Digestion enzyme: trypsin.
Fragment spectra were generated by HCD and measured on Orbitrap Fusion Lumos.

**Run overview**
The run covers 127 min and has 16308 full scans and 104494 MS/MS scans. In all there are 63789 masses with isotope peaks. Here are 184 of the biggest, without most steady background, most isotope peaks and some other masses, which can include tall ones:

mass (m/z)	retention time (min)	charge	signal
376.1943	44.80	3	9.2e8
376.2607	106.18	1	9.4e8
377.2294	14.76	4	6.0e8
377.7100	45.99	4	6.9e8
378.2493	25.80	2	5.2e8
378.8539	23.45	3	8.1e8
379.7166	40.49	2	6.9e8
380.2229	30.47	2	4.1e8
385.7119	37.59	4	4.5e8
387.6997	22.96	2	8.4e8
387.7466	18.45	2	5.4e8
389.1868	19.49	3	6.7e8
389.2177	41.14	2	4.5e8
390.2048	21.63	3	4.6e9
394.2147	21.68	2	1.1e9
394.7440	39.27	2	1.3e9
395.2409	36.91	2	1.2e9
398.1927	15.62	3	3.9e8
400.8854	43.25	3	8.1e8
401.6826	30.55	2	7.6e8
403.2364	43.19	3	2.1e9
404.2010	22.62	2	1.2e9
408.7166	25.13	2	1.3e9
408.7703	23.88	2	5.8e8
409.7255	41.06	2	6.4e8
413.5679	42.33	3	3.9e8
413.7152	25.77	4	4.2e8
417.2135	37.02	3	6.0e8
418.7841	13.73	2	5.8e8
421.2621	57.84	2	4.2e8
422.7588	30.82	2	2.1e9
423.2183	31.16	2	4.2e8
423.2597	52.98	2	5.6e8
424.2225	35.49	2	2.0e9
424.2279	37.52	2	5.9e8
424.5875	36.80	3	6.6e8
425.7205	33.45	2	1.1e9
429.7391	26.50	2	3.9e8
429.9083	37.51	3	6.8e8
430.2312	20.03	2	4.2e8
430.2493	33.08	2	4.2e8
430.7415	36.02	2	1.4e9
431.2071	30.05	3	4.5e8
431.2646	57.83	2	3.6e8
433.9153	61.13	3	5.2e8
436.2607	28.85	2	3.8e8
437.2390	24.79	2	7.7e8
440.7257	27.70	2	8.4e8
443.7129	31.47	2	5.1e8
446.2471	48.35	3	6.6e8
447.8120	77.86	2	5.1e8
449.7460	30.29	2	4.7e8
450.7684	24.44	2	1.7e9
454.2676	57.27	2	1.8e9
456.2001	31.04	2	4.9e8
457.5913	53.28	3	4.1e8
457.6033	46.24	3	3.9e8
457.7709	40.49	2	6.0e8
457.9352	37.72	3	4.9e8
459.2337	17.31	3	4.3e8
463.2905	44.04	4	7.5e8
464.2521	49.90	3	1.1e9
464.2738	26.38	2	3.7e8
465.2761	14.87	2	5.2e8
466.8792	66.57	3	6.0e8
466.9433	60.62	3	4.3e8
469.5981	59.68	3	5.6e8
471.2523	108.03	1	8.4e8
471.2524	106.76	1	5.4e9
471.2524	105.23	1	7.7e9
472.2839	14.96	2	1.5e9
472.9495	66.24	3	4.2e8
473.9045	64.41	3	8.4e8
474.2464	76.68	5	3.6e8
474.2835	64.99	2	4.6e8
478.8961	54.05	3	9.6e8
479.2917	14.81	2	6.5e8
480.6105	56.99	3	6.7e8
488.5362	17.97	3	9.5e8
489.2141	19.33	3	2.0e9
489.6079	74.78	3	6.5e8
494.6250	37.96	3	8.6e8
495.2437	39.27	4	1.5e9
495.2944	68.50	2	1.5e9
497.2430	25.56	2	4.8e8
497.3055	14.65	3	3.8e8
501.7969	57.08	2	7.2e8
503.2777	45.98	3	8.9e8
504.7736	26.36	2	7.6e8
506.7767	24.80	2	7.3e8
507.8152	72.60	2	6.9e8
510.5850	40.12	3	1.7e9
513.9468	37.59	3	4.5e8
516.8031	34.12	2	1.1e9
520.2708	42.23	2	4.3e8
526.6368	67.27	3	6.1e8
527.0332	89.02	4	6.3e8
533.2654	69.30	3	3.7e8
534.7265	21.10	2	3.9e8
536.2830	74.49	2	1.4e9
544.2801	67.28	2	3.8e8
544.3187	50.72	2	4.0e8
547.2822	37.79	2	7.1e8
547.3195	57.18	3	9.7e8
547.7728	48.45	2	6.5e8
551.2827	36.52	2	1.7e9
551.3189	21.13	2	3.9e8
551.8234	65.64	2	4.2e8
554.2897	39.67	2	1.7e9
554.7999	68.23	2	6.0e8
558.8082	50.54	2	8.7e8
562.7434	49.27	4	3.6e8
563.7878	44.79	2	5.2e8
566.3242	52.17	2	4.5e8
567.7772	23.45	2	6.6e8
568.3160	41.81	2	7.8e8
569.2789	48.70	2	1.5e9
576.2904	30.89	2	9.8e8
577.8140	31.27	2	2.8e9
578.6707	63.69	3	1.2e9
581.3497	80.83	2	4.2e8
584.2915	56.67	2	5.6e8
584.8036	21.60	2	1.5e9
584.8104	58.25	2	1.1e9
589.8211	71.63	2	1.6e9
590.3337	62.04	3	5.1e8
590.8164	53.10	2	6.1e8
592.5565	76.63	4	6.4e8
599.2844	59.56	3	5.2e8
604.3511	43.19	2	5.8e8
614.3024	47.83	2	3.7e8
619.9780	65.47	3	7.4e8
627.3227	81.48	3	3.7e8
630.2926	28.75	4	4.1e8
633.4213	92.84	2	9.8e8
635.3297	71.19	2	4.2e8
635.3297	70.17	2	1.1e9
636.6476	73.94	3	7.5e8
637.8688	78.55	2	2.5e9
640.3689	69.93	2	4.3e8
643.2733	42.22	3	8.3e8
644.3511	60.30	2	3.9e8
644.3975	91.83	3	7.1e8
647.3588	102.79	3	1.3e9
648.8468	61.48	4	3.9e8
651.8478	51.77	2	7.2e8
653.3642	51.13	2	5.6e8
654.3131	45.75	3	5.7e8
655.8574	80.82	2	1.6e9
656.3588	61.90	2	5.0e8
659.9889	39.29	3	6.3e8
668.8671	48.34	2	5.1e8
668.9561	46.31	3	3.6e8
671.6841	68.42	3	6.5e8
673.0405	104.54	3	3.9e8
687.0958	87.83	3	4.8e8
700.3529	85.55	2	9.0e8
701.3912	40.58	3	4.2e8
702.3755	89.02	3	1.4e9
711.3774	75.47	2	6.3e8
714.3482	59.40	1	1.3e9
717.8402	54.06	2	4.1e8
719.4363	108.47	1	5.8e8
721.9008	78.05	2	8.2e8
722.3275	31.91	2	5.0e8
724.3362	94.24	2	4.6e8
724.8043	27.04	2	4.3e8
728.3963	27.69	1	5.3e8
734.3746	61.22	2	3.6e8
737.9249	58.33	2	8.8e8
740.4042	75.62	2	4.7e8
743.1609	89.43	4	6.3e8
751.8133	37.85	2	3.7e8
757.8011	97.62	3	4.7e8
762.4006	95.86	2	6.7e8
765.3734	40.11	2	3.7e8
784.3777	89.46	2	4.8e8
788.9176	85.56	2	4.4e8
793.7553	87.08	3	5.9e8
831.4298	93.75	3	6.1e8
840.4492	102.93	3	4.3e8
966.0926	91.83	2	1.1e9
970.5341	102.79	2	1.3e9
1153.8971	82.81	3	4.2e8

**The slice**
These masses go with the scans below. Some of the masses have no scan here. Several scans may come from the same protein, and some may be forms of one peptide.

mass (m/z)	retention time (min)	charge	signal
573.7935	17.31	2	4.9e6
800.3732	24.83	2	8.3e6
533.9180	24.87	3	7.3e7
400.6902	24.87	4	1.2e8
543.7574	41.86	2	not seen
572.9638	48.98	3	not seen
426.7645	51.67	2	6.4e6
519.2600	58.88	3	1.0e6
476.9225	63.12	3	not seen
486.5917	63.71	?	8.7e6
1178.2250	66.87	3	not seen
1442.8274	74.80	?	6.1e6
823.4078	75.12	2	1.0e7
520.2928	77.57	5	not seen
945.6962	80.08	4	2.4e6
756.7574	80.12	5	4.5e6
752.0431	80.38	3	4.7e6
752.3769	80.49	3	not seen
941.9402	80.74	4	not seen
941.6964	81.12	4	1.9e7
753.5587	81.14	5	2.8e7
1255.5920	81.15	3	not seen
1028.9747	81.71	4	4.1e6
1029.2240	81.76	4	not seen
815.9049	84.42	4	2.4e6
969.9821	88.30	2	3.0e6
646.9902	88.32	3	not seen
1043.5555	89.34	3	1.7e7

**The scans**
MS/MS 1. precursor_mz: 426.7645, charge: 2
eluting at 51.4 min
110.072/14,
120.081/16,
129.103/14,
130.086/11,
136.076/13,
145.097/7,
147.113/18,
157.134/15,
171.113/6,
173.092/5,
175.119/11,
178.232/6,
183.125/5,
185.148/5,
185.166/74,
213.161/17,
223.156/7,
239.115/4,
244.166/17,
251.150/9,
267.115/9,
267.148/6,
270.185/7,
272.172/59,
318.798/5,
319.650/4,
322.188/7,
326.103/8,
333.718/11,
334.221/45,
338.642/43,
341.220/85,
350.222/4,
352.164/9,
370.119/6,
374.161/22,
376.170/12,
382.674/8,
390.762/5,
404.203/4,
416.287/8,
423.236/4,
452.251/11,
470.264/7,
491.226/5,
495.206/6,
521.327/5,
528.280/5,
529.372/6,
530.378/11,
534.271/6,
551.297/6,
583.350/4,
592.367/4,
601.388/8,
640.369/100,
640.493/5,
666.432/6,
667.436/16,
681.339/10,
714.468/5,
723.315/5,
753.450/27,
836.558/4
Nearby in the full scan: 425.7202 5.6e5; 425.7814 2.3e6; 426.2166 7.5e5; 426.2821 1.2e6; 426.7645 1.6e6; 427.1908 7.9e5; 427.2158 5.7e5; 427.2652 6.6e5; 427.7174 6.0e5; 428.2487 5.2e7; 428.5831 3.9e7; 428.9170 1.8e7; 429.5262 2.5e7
Matched peaks:
mz,ion
147.113,y1 +K
244.166,y2 +P
341.220,y3 +P
470.264,y4 +E
583.350,y5 +I
640.369,y6 +G
753.450,y7 +L
213.161,b2 +VL
270.185,b3 +G
129.103,y1-18
130.086,y1-17
452.251,y4-18
185.166,a2
171.113,internal LG
Rank 1: VLGIEPPK (confident)
Looks chimeric with: ALHLVGLK (2+, m/z 425.78): b3 322.188, y4 416.287, y5 529.372, y6 666.432

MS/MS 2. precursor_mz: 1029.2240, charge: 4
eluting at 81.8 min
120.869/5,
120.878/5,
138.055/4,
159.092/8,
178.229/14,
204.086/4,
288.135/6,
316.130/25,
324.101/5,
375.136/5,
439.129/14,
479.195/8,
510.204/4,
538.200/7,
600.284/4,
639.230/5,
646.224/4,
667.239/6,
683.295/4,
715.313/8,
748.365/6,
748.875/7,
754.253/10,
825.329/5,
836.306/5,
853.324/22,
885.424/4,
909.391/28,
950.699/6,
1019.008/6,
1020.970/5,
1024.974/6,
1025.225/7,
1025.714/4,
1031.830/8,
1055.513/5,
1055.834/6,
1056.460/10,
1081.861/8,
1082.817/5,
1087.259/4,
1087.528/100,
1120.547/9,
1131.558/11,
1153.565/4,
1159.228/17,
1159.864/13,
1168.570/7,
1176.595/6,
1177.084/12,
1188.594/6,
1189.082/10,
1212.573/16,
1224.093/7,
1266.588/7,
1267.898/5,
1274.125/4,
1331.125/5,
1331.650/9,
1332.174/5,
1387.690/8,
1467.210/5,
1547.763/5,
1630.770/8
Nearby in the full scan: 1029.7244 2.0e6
Matched peaks:
mz,ion
683.295,y6
909.391,y8 +PE
1056.460,y9 +F
748.365,y13^2+
1131.558,y20^2+
1188.594,y21^2+ +N
1224.093,y22^2+ +A
1331.125,y24^2+ +DV
1387.690,y25^2+ +L
1630.770,y30^2+
1087.528,y30^3+
1120.547,y31^3+ +V
1266.588,y34^3+ +YC(cam)D
316.130,b2 +WE
479.195,b3 +Y
639.230,b4 +C(cam)
754.253,b5 +D
853.324,b6 +V
288.135,a2
825.329,a6
324.101,internal YC(cam)
375.136,internal C(cam)DV
439.129,internal YC(cam)D
538.200,internal YC(cam)DV
600.284,internal PAC(cam)SAL
159.092,imm(W)
Rank 1: WEYC(cam)DVPAC(cam)SALDVANPEGRPTEPLTKFPEFGSC(cam)GR as its M+1 isotope (probable)

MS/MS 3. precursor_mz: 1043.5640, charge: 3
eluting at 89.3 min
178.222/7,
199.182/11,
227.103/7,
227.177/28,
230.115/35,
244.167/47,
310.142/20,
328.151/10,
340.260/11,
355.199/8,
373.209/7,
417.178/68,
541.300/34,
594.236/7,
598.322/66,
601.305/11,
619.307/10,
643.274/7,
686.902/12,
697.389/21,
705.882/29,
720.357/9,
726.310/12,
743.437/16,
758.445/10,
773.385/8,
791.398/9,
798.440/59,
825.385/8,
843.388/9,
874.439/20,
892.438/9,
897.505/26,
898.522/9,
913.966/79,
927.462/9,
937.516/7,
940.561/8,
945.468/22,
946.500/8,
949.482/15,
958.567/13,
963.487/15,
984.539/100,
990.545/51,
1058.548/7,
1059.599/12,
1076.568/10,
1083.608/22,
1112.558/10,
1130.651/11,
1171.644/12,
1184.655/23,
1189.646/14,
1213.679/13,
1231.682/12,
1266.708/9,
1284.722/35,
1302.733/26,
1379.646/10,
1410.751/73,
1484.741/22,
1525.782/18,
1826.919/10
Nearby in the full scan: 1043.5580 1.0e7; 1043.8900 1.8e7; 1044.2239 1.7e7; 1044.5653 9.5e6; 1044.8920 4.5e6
Matched peaks:
mz,ion
244.167,y2 +PK
373.209,y3 +E
541.300,y5 +PA
598.322,y6 +G
697.389,y7 +V
798.440,y8 +T
897.505,y9 +V
984.539,y10 +S
1083.608,y11 +V
1184.655,y12 +T
1410.751,y14 +PE
705.882,y14^2+
1525.782,y15 +D
1826.919,y18 +PGF
913.966,y18^2+
949.482,y19^2+ +A
227.177,b2 +LL
340.260,b3 +L
758.445,b7
958.567,b9 +TV
1130.651,b11 +TA
1302.733,b13 +TA
355.199,y3-18
940.561,b9-18
1213.679,b12-18
1284.722,b13-18
199.182,a2
227.103,internal PE
310.142,internal PET-18
328.151,internal PET
417.178,internal PGFD
619.307,internal PGTYTV
643.274,internal PGFDPE
Rank 1: LLLPGTYTVTATAPGFDPETVSVTVGPAEPK (probable)

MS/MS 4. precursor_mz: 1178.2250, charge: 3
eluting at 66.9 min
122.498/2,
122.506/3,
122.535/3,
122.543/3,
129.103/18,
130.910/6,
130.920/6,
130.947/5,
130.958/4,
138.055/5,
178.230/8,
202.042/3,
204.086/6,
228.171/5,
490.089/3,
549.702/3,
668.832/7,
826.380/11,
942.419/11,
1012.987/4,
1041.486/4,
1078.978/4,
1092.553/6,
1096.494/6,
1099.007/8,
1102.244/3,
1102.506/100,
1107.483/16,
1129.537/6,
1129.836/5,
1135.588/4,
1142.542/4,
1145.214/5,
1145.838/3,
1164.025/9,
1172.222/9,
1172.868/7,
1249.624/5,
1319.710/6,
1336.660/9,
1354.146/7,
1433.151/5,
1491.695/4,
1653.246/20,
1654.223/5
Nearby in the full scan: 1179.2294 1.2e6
Matched peaks:
mz,ion
826.380,y6
1135.588,y9 +PLV
1249.624,y11 +GG
1336.660,y12 +S
668.832,y12^2+
942.419,y17^2+
1078.978,y20^2+ +GTD
1107.483,y21^2+ +G
1164.025,y22^2+ +I
1433.151,y27^2+
1653.246,y31^2+
1102.506,y31^3+
228.171,b2 +VK
1319.710,b12
1012.987,b19^2+
1041.486,b20^2+ +G
1099.007,b21^2+ +D
1142.542,b22^2+ +S
1354.146,b27^2+
129.103,y1-18
1491.695,y14-17
1172.222,precursor-18^3+
Rank 1: VKPTELC(cam)AGHLIGGTDSC(cam)QGDSGGPLVC(cam)FEKDK (probable)

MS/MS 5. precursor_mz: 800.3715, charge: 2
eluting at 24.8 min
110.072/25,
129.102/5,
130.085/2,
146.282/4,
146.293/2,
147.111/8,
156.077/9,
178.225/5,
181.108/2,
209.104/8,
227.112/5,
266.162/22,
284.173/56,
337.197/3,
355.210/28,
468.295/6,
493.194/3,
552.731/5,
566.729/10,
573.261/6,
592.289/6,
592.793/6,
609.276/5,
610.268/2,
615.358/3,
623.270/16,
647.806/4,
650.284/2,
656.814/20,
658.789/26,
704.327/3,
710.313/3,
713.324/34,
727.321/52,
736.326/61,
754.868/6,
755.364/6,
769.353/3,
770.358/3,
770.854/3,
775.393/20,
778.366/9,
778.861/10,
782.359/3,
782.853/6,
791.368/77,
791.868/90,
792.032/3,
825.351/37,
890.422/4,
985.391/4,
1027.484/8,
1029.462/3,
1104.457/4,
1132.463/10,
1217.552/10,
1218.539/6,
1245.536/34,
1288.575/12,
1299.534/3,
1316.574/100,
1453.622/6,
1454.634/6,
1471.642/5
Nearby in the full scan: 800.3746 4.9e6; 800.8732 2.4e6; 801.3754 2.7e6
Matched peaks:
mz,ion
147.111,y1 +K
284.173,y2 +H
355.210,y3 +A
468.295,y4 +L
615.358,y5 +F
775.393,y6 +C(cam)
890.422,y7 +D
1027.484,y8 +H
592.289,y9^2+ +R
656.814,y10^2+ +E
573.261,b5
825.351,b7 +HD
985.391,b8 +C(cam)
493.194,b8^2+
1132.463,b9 +F
566.729,b9^2+
1245.536,b10 +L
623.270,b10^2+
1316.574,b11 +A
658.789,b11^2+
1453.622,b12 +H
727.321,b12^2+
129.102,y1-18
130.085,y1-17
266.162,y2-18
337.197,y3-18
647.806,y10-18^2+
1299.534,b11-17
650.284,b11-17^2+
1104.457,a9
1288.575,a11
791.368,precursor-18^2+
791.868,precursor-17^2+
181.108,internal AH-28
209.104,internal AH
110.072,imm(H)
592.793,y9^2+ isotope
1454.634,b12 isotope
Rank 1: TGEERHDC(cam)FLAHK (confident)

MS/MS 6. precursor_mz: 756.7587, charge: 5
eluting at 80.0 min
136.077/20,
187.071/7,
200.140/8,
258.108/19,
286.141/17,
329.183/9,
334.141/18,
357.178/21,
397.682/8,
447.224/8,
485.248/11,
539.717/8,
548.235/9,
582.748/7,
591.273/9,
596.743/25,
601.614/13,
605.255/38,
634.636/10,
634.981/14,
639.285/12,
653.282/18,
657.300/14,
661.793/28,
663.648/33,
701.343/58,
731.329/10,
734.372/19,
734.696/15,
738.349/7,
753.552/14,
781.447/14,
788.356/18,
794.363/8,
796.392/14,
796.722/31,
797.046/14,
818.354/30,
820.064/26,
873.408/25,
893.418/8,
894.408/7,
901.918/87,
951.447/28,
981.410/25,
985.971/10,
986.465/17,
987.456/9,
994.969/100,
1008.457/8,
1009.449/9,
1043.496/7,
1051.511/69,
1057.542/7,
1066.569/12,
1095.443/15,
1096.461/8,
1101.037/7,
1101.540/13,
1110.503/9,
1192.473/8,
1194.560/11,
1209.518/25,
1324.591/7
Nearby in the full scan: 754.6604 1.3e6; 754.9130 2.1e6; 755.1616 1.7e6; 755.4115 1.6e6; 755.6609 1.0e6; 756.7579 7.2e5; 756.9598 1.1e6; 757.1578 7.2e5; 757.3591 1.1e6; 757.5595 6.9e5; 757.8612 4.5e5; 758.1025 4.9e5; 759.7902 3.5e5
Matched peaks:
mz,ion
485.248,y3 +YFR
657.300,y5 +GD
794.363,y6 +H
397.682,y6^2+
1009.449,y9 +SGA
1110.503,y10 +T
1324.591,y12 +DV
731.329,y13^2+ +H
788.356,y14^2+ +N
873.408,y16^2+ +GI
901.918,y17^2+ +G
601.614,y17^3+
951.447,y18^2+ +V
634.636,y18^3+
994.969,y19^2+ +S
663.648,y19^3+
1051.511,y20^2+ +I
701.343,y20^3+
1101.037,y21^2+ +V
734.372,y21^3+
796.392,y23^3+ +DA
820.064,y24^3+ +A
818.354,b7
981.410,b8 +Y
1095.443,b9 +N
548.235,b9^2+
1209.518,b10 +N
605.255,b10^2+
661.793,b11^2+ +L
639.285,y5-18
893.418,y17-17^2+
985.971,y19-18^2+
986.465,y19-17^2+
539.717,b9-17^2+
1192.473,b10-17
596.743,b10-17^2+
653.282,b11-17^2+
187.071,internal AD
258.108,internal ADA
286.141,internal DAV
357.178,internal ADAV
136.077,imm(Y)
796.722,y23^3+ isotope
1101.540,y21^2+ isotope
Rank 1: GM(ox)VRDENYNNLADAVISVGGINHDVTSGAHGDYFR (confident)

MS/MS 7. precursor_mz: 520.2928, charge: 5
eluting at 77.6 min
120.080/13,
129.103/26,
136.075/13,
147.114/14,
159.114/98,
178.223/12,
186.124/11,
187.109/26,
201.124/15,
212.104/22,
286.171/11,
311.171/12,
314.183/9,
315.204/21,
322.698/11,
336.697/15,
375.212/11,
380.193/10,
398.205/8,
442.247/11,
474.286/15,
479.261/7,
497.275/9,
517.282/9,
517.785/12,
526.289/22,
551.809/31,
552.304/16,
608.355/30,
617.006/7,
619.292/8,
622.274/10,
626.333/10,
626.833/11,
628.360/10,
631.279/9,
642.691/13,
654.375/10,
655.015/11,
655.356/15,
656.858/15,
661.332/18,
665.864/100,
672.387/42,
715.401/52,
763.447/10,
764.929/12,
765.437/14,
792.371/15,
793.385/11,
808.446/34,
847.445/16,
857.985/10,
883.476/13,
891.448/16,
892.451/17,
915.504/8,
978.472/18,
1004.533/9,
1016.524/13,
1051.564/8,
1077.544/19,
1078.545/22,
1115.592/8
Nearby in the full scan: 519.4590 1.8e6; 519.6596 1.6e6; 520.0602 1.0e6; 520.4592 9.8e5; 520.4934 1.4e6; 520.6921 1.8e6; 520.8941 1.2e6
Matched peaks:
mz,ion
147.114,y1 +K
315.204,y3 +PA
551.809,y9^2+
608.355,y10^2+ +L
665.864,y11^2+ +D
715.401,y12^2+ +V
764.929,y13^2+ +V
808.446,y14^2+ +S
857.985,y15^2+ +V
642.691,y17^3+ +PN
375.212,b3 +AFR
474.286,b4 +V
286.171,b5^2+ +P
672.387,b6 +T
336.697,b6^2+
883.476,b8 +PN
442.247,b8^2+
129.103,y1-18
201.124,y2-17
656.858,y11-18^2+
654.375,b6-18
655.356,b6-17
1051.564,b10-18
526.289,b10-18^2+
159.114,internal VS-28
187.109,internal VS
212.104,internal PN
311.171,internal PNV
398.205,internal PNVS
497.275,internal PNVSV
120.080,imm(F)
765.437,y13^2+ isotope
Rank 1: AFRVPTPNVSVVDLTC(cam)RLEKPAK (confident)

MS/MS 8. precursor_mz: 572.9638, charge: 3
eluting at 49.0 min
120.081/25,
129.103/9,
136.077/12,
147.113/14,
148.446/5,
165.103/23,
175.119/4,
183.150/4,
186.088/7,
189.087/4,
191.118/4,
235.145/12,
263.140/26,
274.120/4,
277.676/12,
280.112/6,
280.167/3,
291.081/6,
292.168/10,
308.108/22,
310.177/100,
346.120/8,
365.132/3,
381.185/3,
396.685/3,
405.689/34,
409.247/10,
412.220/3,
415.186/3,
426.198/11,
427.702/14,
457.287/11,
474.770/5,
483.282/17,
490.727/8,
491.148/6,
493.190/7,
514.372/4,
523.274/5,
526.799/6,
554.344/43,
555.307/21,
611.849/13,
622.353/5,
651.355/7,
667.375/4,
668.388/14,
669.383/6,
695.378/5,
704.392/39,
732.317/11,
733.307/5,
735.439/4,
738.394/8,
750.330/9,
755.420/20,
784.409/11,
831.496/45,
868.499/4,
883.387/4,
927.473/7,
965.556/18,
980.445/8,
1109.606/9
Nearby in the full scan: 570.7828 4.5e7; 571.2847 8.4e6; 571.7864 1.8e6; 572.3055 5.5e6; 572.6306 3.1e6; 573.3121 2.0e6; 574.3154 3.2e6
Matched peaks:
mz,ion
147.113,y1 +K
457.287,y4 +PGR
554.344,y5 +P
277.676,y5^2+
668.388,y6 +N
755.420,y7 +S
868.499,y8 +L
965.556,y9 +P
483.282,y9^2+
526.799,y10^2+ +S
1109.606,y11 +G
555.307,y11^2+
611.849,y12^2+ +L
704.392,y14^2+ +GQ
784.409,y15^2+ +C(cam)
523.274,y15^3+
308.108,b2 +FC(cam)
365.132,b3 +G
493.190,b4 +Q
750.330,b7 +LGS
129.103,y1-18
651.355,y6-17
738.394,y7-17
474.770,y9-17^2+
667.375,y13-17^2+
732.317,b7-18
733.307,b7-17
280.112,a2
186.088,internal GQ
346.120,internal C(cam)GQ
412.220,internal PLSN
120.081,imm(F)
Rank 1: FC(cam)GQLGSPLSNPPGRK as its M+2 isotope (confident)

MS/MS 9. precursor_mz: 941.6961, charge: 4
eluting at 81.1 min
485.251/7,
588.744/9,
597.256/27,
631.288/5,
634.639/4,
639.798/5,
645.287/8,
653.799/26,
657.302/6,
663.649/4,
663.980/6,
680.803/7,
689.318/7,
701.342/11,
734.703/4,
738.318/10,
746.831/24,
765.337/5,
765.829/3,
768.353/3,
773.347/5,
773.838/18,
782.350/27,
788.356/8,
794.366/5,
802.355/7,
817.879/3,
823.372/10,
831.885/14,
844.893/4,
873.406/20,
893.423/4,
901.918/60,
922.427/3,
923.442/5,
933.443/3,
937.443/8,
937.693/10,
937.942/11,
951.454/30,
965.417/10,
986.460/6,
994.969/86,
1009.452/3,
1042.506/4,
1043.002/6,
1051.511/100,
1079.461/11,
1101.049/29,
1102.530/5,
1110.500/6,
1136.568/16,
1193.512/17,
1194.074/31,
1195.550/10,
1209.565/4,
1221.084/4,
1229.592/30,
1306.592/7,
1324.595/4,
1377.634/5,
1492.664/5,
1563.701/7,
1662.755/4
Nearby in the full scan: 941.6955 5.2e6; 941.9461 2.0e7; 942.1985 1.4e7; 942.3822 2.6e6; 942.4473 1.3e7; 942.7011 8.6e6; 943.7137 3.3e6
Relative to scan 6, this peptide measures about 16.00 Da lighter. Shared peaks include that scan's y17^2+, y18^2+, y18^3+, y19^2+, y19^3+, y20^2+, y20^3+ and y21^2+. Moved by the same mass, divided by the ion's charge: scan 6's b7 to 802.355, b8 to 965.417, b9 to 1079.461, b10 to 1193.512, b10^2+ to 597.256.
Matched peaks:
mz,ion
485.251,y3 +YFR
657.302,y5 +GD
794.366,y6 +H
922.427,y8 +GA
1009.452,y9 +S
1110.500,y10 +T
1209.565,y11 +V
1324.595,y12 +D
788.356,y14^2+ +NH
844.893,y15^2+ +I
873.406,y16^2+ +G
901.918,y17^2+ +G
951.454,y18^2+ +V
634.639,y18^3+
994.969,y19^2+ +S
663.649,y19^3+
1051.511,y20^2+ +I
701.342,y20^3+
1101.049,y21^2+ +V
1136.568,y22^2+ +A
1194.074,y23^2+ +D
1229.592,y24^2+ +A
802.355,b7
965.417,b8 +Y
1079.461,b9 +N
1193.512,b10 +N
597.256,b10^2+
1306.592,b11 +L
653.799,b11^2+
1377.634,b12 +A
689.318,b12^2+
1492.664,b13 +D
746.831,b13^2+
1563.701,b14 +A
782.350,b14^2+
1662.755,b15 +V
831.885,b15^2+
986.460,y19-17^2+
1042.506,y20-18^2+
1043.002,y20-17^2+
1221.084,y24-17^2+
588.744,b10-17^2+
645.287,b11-17^2+
680.803,b12-17^2+
738.318,b13-17^2+
773.347,b14-18^2+
773.838,b14-17^2+
823.372,b15-17^2+
923.442,b17-17^2+
937.443,precursor-17^4+
663.980,y19^3+ isotope
937.693,precursor-17^4+ isotope
937.942,precursor-17^4+ 2nd isotope
Rank 1: GMVRDENYNNLADAVISVGGINHDVTSGAHGDYFR (confident)

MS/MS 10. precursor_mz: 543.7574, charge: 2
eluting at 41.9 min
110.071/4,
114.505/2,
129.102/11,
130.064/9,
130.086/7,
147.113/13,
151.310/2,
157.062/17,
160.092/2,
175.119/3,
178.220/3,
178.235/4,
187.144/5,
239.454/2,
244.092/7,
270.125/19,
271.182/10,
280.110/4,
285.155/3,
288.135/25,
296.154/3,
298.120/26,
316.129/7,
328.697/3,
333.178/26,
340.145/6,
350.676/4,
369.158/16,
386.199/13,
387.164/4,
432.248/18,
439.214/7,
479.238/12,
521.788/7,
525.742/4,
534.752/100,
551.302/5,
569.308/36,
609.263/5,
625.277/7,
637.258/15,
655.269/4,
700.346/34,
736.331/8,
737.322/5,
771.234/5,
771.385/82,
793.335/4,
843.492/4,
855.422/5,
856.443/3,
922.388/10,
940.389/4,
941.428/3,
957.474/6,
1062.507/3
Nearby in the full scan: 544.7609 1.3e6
Matched peaks:
mz,ion
147.113,y1 +K
333.178,y3 +GE
432.248,y4 +V
569.308,y5 +H
285.155,y5^2+
700.346,y6 +M
350.676,y6^2+
771.385,y7 +A
386.199,y7^2+
957.474,y8 +W
479.238,y8^2+
316.129,b2 +EW
387.164,b3 +A
655.269,b5 +MH
940.389,b8 +VGE
129.102,y1-18
130.086,y1-17
551.302,y5-18
298.120,b2-18
369.158,b3-18
637.258,b5-18
736.331,b6-18
793.335,b7-18
922.388,b8-18
288.135,a2
534.752,precursor-18^2+
340.145,internal AMH
439.214,internal AMHV
110.071,imm(H)
Rank 1: EWAMHVGEK (confident)

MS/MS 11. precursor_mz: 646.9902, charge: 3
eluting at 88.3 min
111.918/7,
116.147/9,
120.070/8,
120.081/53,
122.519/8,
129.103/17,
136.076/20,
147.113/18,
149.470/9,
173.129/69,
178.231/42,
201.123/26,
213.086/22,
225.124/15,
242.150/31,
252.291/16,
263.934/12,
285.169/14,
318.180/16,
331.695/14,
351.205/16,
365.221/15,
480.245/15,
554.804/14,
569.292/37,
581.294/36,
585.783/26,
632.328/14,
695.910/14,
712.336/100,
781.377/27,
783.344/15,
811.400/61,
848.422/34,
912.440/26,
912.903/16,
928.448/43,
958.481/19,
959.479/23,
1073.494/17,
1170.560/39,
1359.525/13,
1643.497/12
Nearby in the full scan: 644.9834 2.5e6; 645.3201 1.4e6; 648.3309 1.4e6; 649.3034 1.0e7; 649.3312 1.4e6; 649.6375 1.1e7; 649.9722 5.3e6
Matched peaks:
mz,ion
147.113,y1 +K
365.221,y3 +FA
480.245,y4 +D
581.294,y5 +T
712.336,y6 +M
811.400,y7 +V
958.481,y8 +F
1073.494,y9 +D
1170.560,y10 +P
585.783,y10^2+
201.123,b2 +SL
129.103,y1-18
351.205,b4-18
173.129,a2
213.086,internal PD
569.292,internal PASLAE
120.081,imm(F)
Rank 1: SLPASLAEPDFVMTDFAK (confident)

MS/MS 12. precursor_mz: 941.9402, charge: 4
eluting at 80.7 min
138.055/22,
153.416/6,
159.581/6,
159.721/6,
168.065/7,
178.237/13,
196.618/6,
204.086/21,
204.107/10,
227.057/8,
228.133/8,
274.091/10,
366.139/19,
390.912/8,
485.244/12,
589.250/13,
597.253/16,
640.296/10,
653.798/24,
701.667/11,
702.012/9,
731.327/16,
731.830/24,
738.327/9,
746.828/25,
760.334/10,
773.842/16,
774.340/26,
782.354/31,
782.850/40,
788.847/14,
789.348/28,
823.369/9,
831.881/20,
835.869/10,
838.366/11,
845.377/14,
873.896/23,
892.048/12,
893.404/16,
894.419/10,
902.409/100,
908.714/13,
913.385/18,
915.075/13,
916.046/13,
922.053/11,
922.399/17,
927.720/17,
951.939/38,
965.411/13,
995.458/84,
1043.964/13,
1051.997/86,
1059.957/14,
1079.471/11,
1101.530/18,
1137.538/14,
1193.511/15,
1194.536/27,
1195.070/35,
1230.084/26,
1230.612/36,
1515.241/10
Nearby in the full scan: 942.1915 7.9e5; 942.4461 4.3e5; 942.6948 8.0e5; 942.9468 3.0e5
Compared with scan 9, this peptide measures about 0.98 Da heavier. Shared peaks include scan 9's b9, b10, b10^2+, b11^2+, b13^2+, b14^2+, b15^2+ and y3. Shifted by that mass, divided by the ion's charge: scan 9's y14^2+ to 788.847, y15^2+ to 845.377, y16^2+ to 873.896, y17^2+ to 902.409, y18^2+ to 951.939.
Matched peaks:
mz,ion
485.244,y3 +YFR
922.399,y8
731.327,y13^2+
788.847,y14^2+ +N(deam)
845.377,y15^2+ +I
873.896,y16^2+ +G
902.409,y17^2+ +G
951.939,y18^2+ +V
995.458,y19^2+ +S
1051.997,y20^2+ +I
701.667,y20^3+
1101.530,y21^2+ +V
1230.084,y24^2+ +ADA
965.411,b8
1079.471,b9 +N
1193.511,b10 +N
597.253,b10^2+
653.798,b11^2+ +L
746.828,b13^2+ +AD
782.354,b14^2+ +A
831.881,b15^2+ +V
893.404,y17-18^2+
738.327,b13-17^2+
773.842,b14-17^2+
823.369,b15-17^2+
228.133,internal NL
731.830,y13^2+ isotope
774.340,b14-17^2+ isotope
782.850,b14^2+ isotope
Rank 1: GMVRDENYNNLADAVISVGGIN(deam)HDVTSGAHGDYFR (probable)

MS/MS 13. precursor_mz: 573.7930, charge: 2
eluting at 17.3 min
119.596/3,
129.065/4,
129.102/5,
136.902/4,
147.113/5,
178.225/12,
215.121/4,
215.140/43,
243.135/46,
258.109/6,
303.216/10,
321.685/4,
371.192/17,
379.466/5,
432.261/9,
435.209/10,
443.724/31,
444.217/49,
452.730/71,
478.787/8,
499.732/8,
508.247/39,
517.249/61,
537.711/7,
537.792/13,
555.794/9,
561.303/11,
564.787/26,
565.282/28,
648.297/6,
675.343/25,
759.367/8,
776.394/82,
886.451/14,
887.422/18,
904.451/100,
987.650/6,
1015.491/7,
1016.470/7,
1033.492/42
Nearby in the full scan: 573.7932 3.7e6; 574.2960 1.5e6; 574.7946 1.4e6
Matched peaks:
mz,ion
147.113,y1 +K
303.216,y2 +R
432.261,y3 +E
561.303,y4 +E
675.343,y5 +N
776.394,y6 +T
904.451,y7 +Q
452.730,y7^2+
1033.492,y8 +E
517.249,y8^2+
243.135,b2 +IE
371.192,b3 +Q
129.102,y1-18
759.367,y6-17
886.451,y7-18
887.422,y7-17
443.724,y7-18^2+
444.217,y7-17^2+
1015.491,y8-18
1016.470,y8-17
508.247,y8-18^2+
215.140,a2
564.787,precursor-18^2+
565.282,precursor-17^2+
258.109,internal EQ
Rank 1: IEQTNEERK (confident)

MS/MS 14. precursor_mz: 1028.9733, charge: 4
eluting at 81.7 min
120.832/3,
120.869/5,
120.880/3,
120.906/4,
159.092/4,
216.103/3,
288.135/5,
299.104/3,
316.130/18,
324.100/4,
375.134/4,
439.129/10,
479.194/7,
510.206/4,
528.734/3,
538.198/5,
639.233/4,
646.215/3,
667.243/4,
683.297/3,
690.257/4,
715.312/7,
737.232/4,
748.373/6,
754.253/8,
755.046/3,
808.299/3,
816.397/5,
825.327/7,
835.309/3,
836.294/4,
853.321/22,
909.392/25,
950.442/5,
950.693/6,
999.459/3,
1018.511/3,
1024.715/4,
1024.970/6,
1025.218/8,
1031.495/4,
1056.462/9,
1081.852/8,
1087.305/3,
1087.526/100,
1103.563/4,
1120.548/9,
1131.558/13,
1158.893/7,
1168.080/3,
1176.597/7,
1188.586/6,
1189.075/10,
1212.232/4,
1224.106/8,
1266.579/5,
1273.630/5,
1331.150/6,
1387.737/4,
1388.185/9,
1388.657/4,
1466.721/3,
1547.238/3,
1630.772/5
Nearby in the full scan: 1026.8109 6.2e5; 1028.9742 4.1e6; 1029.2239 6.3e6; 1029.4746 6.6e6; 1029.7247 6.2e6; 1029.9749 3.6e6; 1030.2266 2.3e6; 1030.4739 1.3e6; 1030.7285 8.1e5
Matched peaks:
mz,ion
683.297,y6
909.392,y8 +PE
1056.462,y9 +F
528.734,y9^2+
748.373,y13^2+
1018.511,y18^2+
1131.558,y20^2+ +PE
1188.586,y21^2+ +N
1224.106,y22^2+ +A
816.397,y22^3+
1273.630,y23^2+ +V
1331.150,y24^2+ +D
1466.721,y27^2+ +SAL
1031.495,y28^3+ +C(cam)
1630.772,y30^2+ +PA
1087.526,y30^3+
1120.548,y31^3+ +V
1158.893,y32^3+ +D
1266.579,y34^3+ +YC(cam)
316.130,b2 +WE
479.194,b3 +Y
639.233,b4 +C(cam)
754.253,b5 +D
853.321,b6 +V
1212.232,b32^3+
835.309,b6-18
288.135,a2
825.327,a6
1024.715,precursor-17^4+
324.100,internal YC(cam)
375.134,internal C(cam)DV
439.129,internal YC(cam)D
538.198,internal YC(cam)DV
159.092,imm(W)
1024.970,precursor-17^4+ isotope
1025.218,precursor-17^4+ 2nd isotope
Rank 1: WEYC(cam)DVPAC(cam)SALDVANPEGRPTEPLTKFPEFGSC(cam)GR (confident)

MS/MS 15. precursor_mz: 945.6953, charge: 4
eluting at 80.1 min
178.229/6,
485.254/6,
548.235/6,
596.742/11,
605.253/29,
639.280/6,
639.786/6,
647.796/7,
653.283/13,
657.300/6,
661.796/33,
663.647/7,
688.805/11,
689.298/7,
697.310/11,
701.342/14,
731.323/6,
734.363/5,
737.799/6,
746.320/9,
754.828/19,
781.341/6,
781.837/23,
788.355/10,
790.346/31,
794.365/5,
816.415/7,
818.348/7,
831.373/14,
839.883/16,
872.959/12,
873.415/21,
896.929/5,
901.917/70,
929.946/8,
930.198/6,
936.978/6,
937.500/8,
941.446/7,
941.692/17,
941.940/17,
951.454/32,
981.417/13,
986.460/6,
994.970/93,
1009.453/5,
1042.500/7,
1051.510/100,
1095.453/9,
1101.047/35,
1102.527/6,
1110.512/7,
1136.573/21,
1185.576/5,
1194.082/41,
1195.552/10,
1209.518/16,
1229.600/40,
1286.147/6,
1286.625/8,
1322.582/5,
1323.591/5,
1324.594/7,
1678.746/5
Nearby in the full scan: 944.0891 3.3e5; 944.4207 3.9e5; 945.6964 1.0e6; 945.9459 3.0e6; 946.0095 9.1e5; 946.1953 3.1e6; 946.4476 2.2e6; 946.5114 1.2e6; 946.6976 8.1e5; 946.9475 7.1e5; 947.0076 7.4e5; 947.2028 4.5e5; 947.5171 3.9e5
Same neutral mass as scan 6, at another charge and at about the same time. Shared peaks include that scan's y17^2+, y18^2+, y19^2+, y19^3+, y20^2+, y20^3+, y21^2+ and y21^3+.
Matched peaks:
mz,ion
485.254,y3 +YFR
657.300,y5 +GD
794.365,y6 +H
1009.453,y9 +SGA
1110.512,y10 +T
1324.594,y12 +DV
731.323,y13^2+ +H
788.355,y14^2+ +N
873.415,y16^2+ +GI
901.917,y17^2+ +G
951.454,y18^2+ +V
994.970,y19^2+ +S
663.647,y19^3+
1051.510,y20^2+ +I
701.342,y20^3+
1101.047,y21^2+ +V
734.363,y21^3+
1136.573,y22^2+ +A
1194.082,y23^2+ +D
1229.600,y24^2+ +A
1286.147,y25^2+ +L
818.348,b7
981.417,b8 +Y
1095.453,b9 +N
548.235,b9^2+
1209.518,b10 +N
605.253,b10^2+
1322.582,b11 +L
661.796,b11^2+
697.310,b12^2+ +A
754.828,b13^2+ +D
790.346,b14^2+ +A
1678.746,b15 +V
839.883,b15^2+
639.280,y5-18
986.460,y19-17^2+
1042.500,y20-18^2+
1185.576,y23-17^2+
596.742,b10-17^2+
653.283,b11-17^2+
688.805,b12-17^2+
746.320,b13-17^2+
781.341,b14-18^2+
781.837,b14-17^2+
831.373,b15-17^2+
941.446,precursor-17^4+
941.692,precursor-17^4+ isotope
941.940,precursor-17^4+ 2nd isotope
1323.591,b11 isotope
Rank 1: GM(ox)VRDENYNNLADAVISVGGINHDVTSGAHGDYFR (confident)

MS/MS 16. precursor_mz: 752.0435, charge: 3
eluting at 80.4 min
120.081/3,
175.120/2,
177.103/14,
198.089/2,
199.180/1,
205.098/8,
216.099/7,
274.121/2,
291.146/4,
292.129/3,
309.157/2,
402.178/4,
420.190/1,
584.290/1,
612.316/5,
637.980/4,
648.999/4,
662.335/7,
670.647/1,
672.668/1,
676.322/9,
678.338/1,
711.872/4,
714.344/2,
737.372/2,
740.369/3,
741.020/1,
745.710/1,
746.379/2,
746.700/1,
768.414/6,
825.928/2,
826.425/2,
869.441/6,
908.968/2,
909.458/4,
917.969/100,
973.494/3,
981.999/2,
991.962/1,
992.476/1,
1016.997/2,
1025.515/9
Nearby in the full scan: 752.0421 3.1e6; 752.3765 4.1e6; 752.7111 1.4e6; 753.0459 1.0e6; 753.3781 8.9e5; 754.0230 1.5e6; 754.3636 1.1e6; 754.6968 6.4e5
Matched peaks:
mz,ion
175.120,y1 +R
584.290,y11^2+
662.335,y13^2+ +GV
711.872,y14^2+ +V
768.414,y15^2+ +L
825.928,y16^2+ +D
869.441,y17^2+ +S
917.969,y18^2+ +P
981.999,y19^2+ +Q
1025.515,y20^2+ +S
205.098,b2 +GF
292.129,b3 +S
420.190,b4 +Q
908.968,y18-18^2+
909.458,y18-17^2+
973.494,y19-17^2+
1016.997,y20-17^2+
274.121,b3-18
402.178,b4-18
177.103,a2
198.089,internal SQ-18
216.099,internal SQ
120.081,imm(F)
826.425,y16^2+ isotope
Rank 1: GFSQPSDLVGVFSC(cam)VGGAGTRR (probable)

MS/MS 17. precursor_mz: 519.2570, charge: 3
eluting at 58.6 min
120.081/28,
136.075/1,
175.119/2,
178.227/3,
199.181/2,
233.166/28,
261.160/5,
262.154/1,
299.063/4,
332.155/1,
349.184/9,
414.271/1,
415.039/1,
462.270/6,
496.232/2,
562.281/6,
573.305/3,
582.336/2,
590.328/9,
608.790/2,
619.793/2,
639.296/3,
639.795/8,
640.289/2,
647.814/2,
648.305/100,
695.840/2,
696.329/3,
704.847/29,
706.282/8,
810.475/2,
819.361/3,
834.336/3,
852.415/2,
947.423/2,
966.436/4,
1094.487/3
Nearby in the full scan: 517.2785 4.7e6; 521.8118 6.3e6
Matched peaks:
mz,ion
175.119,y1 +R
262.154,y2 +S
349.184,y3 +S
462.270,y4 +L
590.328,y5 +Q
562.281,y9^2+
619.793,y10^2+ +D
648.305,y11^2+ +G
704.847,y12^2+ +L
261.160,b2 +FL
966.436,b8
1094.487,b9 +Q
647.814,b11^2+ +LS
332.155,y3-17
573.305,y5-17
639.795,y11-17^2+
695.840,y12-18^2+
696.329,y12-17^2+
639.296,b11-17^2+
233.166,a2
120.081,imm(F)
Rank 1: FLGDRDFN(deam)QLSSR (confident)

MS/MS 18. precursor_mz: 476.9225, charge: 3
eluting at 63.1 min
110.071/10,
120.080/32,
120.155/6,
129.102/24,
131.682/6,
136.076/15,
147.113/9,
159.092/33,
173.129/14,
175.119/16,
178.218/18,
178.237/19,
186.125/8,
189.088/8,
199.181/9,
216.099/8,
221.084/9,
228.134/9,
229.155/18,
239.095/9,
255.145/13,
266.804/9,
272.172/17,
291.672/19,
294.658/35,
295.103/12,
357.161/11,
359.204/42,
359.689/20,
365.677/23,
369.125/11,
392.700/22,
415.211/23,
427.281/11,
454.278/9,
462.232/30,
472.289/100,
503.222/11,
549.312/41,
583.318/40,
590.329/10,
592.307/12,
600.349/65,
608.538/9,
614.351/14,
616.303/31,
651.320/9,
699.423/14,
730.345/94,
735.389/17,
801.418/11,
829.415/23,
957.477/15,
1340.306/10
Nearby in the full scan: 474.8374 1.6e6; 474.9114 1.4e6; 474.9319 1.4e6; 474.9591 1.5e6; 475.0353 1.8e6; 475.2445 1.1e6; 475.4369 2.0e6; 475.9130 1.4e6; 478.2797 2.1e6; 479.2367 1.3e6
Matched peaks:
mz,ion
175.119,y1 +R
272.172,y2 +P
359.204,y3 +S
472.289,y4 +L
600.349,y5 +Q
699.423,y6 +V
503.222,b3 +C(cam)RW
616.303,b4 +L
730.345,b5 +N
365.677,b5^2+
829.415,b6 +V
415.211,b6^2+
957.477,b7 +Q
255.145,y2-17
454.278,y4-18
228.134,y4-17^2+
583.318,y5-17
291.672,y5-18^2+
357.161,b5-17^2+
801.418,a6
159.092,imm(W)
Rank 1: C(cam)RWLNVQLSPR (confident)

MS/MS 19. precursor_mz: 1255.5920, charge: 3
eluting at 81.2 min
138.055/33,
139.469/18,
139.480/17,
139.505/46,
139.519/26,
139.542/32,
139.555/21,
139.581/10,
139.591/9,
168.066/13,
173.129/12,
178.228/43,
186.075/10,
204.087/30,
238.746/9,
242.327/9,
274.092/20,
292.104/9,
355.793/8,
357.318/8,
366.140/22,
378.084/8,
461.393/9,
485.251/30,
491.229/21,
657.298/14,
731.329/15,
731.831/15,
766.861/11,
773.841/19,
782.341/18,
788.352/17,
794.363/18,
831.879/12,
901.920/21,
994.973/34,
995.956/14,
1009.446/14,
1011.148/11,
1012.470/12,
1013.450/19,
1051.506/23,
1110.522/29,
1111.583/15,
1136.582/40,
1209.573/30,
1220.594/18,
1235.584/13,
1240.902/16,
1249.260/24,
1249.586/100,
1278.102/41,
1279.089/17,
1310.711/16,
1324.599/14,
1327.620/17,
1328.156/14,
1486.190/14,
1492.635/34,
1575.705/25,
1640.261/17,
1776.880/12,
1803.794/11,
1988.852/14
Matched peaks:
mz,ion
485.251,y3 +YFR
657.298,y5 +GD
794.363,y6 +H
1009.446,y9 +SGA
1209.573,y11 +VT
1324.599,y12 +D
731.329,y13^2+ +H
1575.705,y14 +N
788.352,y14^2+
901.920,y17^2+ +GGI
994.973,y19^2+ +SV
1051.506,y20^2+ +I
1492.635,b13
782.341,b14^2+ +A
831.879,b15^2+ +V
1220.594,b23^2+
1278.102,b24^2+ +D
1327.620,b25^2+ +V
1640.261,b32^2+
773.841,b14-17^2+
1249.260,precursor-18^3+
1249.586,precursor-17^3+
731.831,y13^2+ isotope
Rank 1: GMVRDENYNNLADAVISVGGINHDVTSGAHGDYFR as its M+1 isotope (probable)

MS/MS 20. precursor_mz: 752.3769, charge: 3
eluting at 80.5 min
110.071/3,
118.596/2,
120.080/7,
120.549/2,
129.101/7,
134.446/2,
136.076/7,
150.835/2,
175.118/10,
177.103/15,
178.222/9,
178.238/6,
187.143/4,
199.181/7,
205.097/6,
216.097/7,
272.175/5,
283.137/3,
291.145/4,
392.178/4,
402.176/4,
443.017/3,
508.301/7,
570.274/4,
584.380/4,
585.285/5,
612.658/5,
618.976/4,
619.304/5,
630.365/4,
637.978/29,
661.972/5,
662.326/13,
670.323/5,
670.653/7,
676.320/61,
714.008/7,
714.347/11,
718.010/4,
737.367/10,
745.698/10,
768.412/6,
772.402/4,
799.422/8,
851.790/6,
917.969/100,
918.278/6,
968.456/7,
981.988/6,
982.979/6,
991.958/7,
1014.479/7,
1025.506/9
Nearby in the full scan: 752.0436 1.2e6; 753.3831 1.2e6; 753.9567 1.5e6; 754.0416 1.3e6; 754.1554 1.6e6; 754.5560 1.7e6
Matched peaks:
mz,ion
175.118,y1 +R
662.326,y13^2+
768.412,y15^2+ +LV
917.969,y18^2+ +PSD
981.988,y19^2+ +Q
1025.506,y20^2+ +S
205.097,b2 +GF
402.176,b4-18
177.103,a2
120.080,imm(F)
Rank 1: GFSQPSDLVGVFSC(cam)VGGAGTRR as its M+1 isotope (probable)

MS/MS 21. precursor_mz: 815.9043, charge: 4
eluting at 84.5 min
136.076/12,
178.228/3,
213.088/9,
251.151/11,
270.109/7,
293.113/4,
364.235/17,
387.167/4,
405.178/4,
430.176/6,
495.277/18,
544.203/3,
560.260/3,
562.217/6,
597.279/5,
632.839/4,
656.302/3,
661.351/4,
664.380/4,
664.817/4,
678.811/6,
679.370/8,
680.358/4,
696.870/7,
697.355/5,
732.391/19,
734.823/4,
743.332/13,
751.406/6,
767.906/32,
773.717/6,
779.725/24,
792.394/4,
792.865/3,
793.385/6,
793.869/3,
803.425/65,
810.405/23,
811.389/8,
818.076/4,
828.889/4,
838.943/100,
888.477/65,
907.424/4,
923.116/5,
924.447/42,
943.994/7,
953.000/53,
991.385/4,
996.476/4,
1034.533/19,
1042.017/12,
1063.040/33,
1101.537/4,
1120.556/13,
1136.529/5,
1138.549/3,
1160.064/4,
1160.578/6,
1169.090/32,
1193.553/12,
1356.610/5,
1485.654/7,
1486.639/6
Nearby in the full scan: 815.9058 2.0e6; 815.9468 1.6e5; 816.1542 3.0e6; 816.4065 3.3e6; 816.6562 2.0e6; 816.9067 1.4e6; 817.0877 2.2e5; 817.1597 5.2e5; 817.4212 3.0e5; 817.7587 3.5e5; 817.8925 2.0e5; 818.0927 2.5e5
Matched peaks:
mz,ion
664.380,y6
632.839,y11^2+
696.870,y12^2+ +Q
732.391,y13^2+ +A
767.906,y14^2+ +A
803.425,y15^2+ +A
838.943,y16^2+ +A
888.477,y17^2+ +V
953.000,y18^2+ +E
1034.533,y19^2+ +Y
1063.040,y20^2+ +G
1120.556,y21^2+ +D
1169.090,y22^2+ +P
779.725,y22^3+
251.151,b2 +IH
364.235,b3 +I
495.277,b4 +M
679.370,b6 +PS
810.405,b7 +M
924.447,b8 +N
1136.529,b10 +PD
1193.553,b11 +G
597.279,b11^2+
1356.610,b12 +Y
678.811,b12^2+
1485.654,b13 +E
743.332,b13^2+
792.865,b14^2+ +V
943.994,y18-18^2+
1160.578,y22-17^2+
661.351,b6-18
792.394,b7-18
907.424,b8-17
560.260,b10-17^2+
734.823,b13-17^2+
213.088,internal PD
270.109,internal PDG
293.113,internal YE
430.176,internal PSMN
562.217,internal PDGYE
136.076,imm(Y)
Rank 1: IHIMPSMNPDGYEVAAAAQERDISGYLVGR (confident)

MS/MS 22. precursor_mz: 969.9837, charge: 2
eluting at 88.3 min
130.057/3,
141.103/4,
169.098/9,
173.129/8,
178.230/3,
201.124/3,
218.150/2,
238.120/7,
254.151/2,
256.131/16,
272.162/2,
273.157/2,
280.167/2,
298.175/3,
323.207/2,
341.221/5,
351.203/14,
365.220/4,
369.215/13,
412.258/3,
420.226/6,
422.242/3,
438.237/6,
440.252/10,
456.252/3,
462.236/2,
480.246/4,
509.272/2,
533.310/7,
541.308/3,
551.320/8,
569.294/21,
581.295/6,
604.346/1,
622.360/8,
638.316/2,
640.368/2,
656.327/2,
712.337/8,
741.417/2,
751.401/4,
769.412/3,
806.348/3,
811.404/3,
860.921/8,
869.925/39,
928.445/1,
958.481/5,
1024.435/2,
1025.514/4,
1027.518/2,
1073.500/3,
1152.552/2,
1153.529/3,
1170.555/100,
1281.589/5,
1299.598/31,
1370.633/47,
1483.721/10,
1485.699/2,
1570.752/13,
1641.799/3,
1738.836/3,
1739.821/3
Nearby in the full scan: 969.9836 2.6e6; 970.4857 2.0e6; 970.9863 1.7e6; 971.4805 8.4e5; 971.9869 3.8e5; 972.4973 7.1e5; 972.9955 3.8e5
Same neutral mass as scan 11, in a different charge state and at about the same time. The peaks in common include that scan's y3, y4, y5, y6, y7, y8, y9 and y10.
Matched peaks:
mz,ion
218.150,y2 +AK
365.220,y3 +F
480.246,y4 +D
581.295,y5 +T
712.337,y6 +M
811.404,y7 +V
958.481,y8 +F
1073.500,y9 +D
1170.555,y10 +P
1299.598,y11 +E
1370.633,y12 +A
1483.721,y13 +L
1570.752,y14 +S
1641.799,y15 +A
1738.836,y16 +P
869.925,y16^2+
201.124,b2 +SL
298.175,b3 +P
369.215,b4 +A
456.252,b5 +S
640.368,b7 +LA
769.412,b8 +E
462.236,y4-18
1152.552,y10-18
1153.529,y10-17
1281.589,y11-18
860.921,y16-18^2+
280.167,b3-18
351.203,b4-18
438.237,b5-18
551.320,b6-18
622.360,b7-18
751.401,b8-18
173.129,a2
341.221,a4
741.417,a8
141.103,internal PA-28
169.098,internal PA
238.120,internal PAS-18
254.151,internal ASL-18
256.131,internal PAS
272.162,internal ASL
440.252,internal PASLA
569.294,internal PASLAE
Rank 1: SLPASLAEPDFVMTDFAK (confident)

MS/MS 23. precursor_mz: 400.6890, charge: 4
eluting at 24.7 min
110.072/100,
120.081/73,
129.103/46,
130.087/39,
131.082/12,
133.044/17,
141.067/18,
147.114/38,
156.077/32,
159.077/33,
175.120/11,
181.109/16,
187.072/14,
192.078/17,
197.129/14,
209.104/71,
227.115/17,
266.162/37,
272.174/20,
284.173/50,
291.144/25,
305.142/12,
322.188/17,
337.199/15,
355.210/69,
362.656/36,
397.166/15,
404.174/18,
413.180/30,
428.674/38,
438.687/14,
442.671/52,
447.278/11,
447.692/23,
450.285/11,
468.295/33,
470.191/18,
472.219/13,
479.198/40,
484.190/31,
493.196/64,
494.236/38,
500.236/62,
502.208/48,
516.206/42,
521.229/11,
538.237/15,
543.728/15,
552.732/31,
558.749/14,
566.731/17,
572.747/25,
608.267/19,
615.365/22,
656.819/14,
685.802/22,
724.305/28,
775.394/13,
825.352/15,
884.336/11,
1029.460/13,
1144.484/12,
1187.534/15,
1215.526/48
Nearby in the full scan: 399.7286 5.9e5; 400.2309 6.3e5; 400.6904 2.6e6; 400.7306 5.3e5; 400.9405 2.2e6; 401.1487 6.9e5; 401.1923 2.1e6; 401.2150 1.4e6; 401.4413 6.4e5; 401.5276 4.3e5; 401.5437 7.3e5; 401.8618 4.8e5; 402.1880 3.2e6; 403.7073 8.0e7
The same neutral mass as scan 5, in a different charge state and at about the same time. Recurring here: that scan's b9^2+, y1, y2, y3, y4, y5, y6 and y10^2+.
Matched peaks:
mz,ion
147.114,y1 +K
284.173,y2 +H
355.210,y3 +A
468.295,y4 +L
615.365,y5 +F
775.394,y6 +C(cam)
656.819,y10^2+
500.236,y12^3+ +GE
159.077,b2 +TG
825.352,b7
413.180,b7^2+
493.196,b8^2+ +C(cam)
566.731,b9^2+ +F
129.103,y1-18
130.087,y1-17
266.162,y2-18
337.199,y3-18
450.285,y4-18
141.067,b2-18
404.174,b7-18^2+
484.190,b8-18^2+
131.082,a2
181.109,internal AH-28
187.072,internal GE
209.104,internal AH
322.188,internal LAH
472.219,internal GEER
538.237,internal ERHD
110.072,imm(H)
120.081,imm(F)
133.044,imm(C(cam))
Rank 1: TGEERHDC(cam)FLAHK (confident)

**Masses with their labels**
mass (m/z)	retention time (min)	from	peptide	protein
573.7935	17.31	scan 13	IEQTNEERK	-
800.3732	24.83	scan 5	TGEERHDC(cam)FLAHK	-
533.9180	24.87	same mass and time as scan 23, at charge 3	TGEERHDC(cam)FLAHK	-
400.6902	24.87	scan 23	TGEERHDC(cam)FLAHK	-
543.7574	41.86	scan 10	EWAMHVGEK	-
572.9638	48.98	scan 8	FC(cam)GQLGSPLSNPPGRK as its M+2 isotope	-
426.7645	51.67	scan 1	VLGIEPPK	-
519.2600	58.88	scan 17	FLGDRDFN(deam)QLSSR	-
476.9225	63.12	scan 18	C(cam)RWLNVQLSPR	-
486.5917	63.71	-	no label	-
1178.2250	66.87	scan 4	VKPTELC(cam)AGHLIGGTDSC(cam)QGDSGGPLVC(cam)FEKDK	-
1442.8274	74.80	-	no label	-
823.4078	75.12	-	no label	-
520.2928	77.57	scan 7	AFRVPTPNVSVVDLTC(cam)RLEKPAK	Gapdh
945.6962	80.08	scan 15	GM(ox)VRDENYNNLADAVISVGGINHDVTSGAHGDYFR	-
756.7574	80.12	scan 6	GM(ox)VRDENYNNLADAVISVGGINHDVTSGAHGDYFR	-
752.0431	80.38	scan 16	GFSQPSDLVGVFSC(cam)VGGAGTRR	-
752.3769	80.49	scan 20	GFSQPSDLVGVFSC(cam)VGGAGTRR as its M+1 isotope	-
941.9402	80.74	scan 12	GMVRDENYNNLADAVISVGGIN(deam)HDVTSGAHGDYFR	-
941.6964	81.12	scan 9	GMVRDENYNNLADAVISVGGINHDVTSGAHGDYFR	-
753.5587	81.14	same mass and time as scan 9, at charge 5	GMVRDENYNNLADAVISVGGINHDVTSGAHGDYFR	-
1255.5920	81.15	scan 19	GMVRDENYNNLADAVISVGGINHDVTSGAHGDYFR as its M+1 isotope	-
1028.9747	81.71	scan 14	WEYC(cam)DVPAC(cam)SALDVANPEGRPTEPLTKFPEFGSC(cam)GR	-
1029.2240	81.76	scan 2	WEYC(cam)DVPAC(cam)SALDVANPEGRPTEPLTKFPEFGSC(cam)GR as its M+1 isotope	-
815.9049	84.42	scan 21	IHIMPSMNPDGYEVAAAAQERDISGYLVGR	-
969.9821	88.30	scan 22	SLPASLAEPDFVMTDFAK	-
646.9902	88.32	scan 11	SLPASLAEPDFVMTDFAK	-
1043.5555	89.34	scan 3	LLLPGTYTVTATAPGFDPETVSVTVGPAEPK	-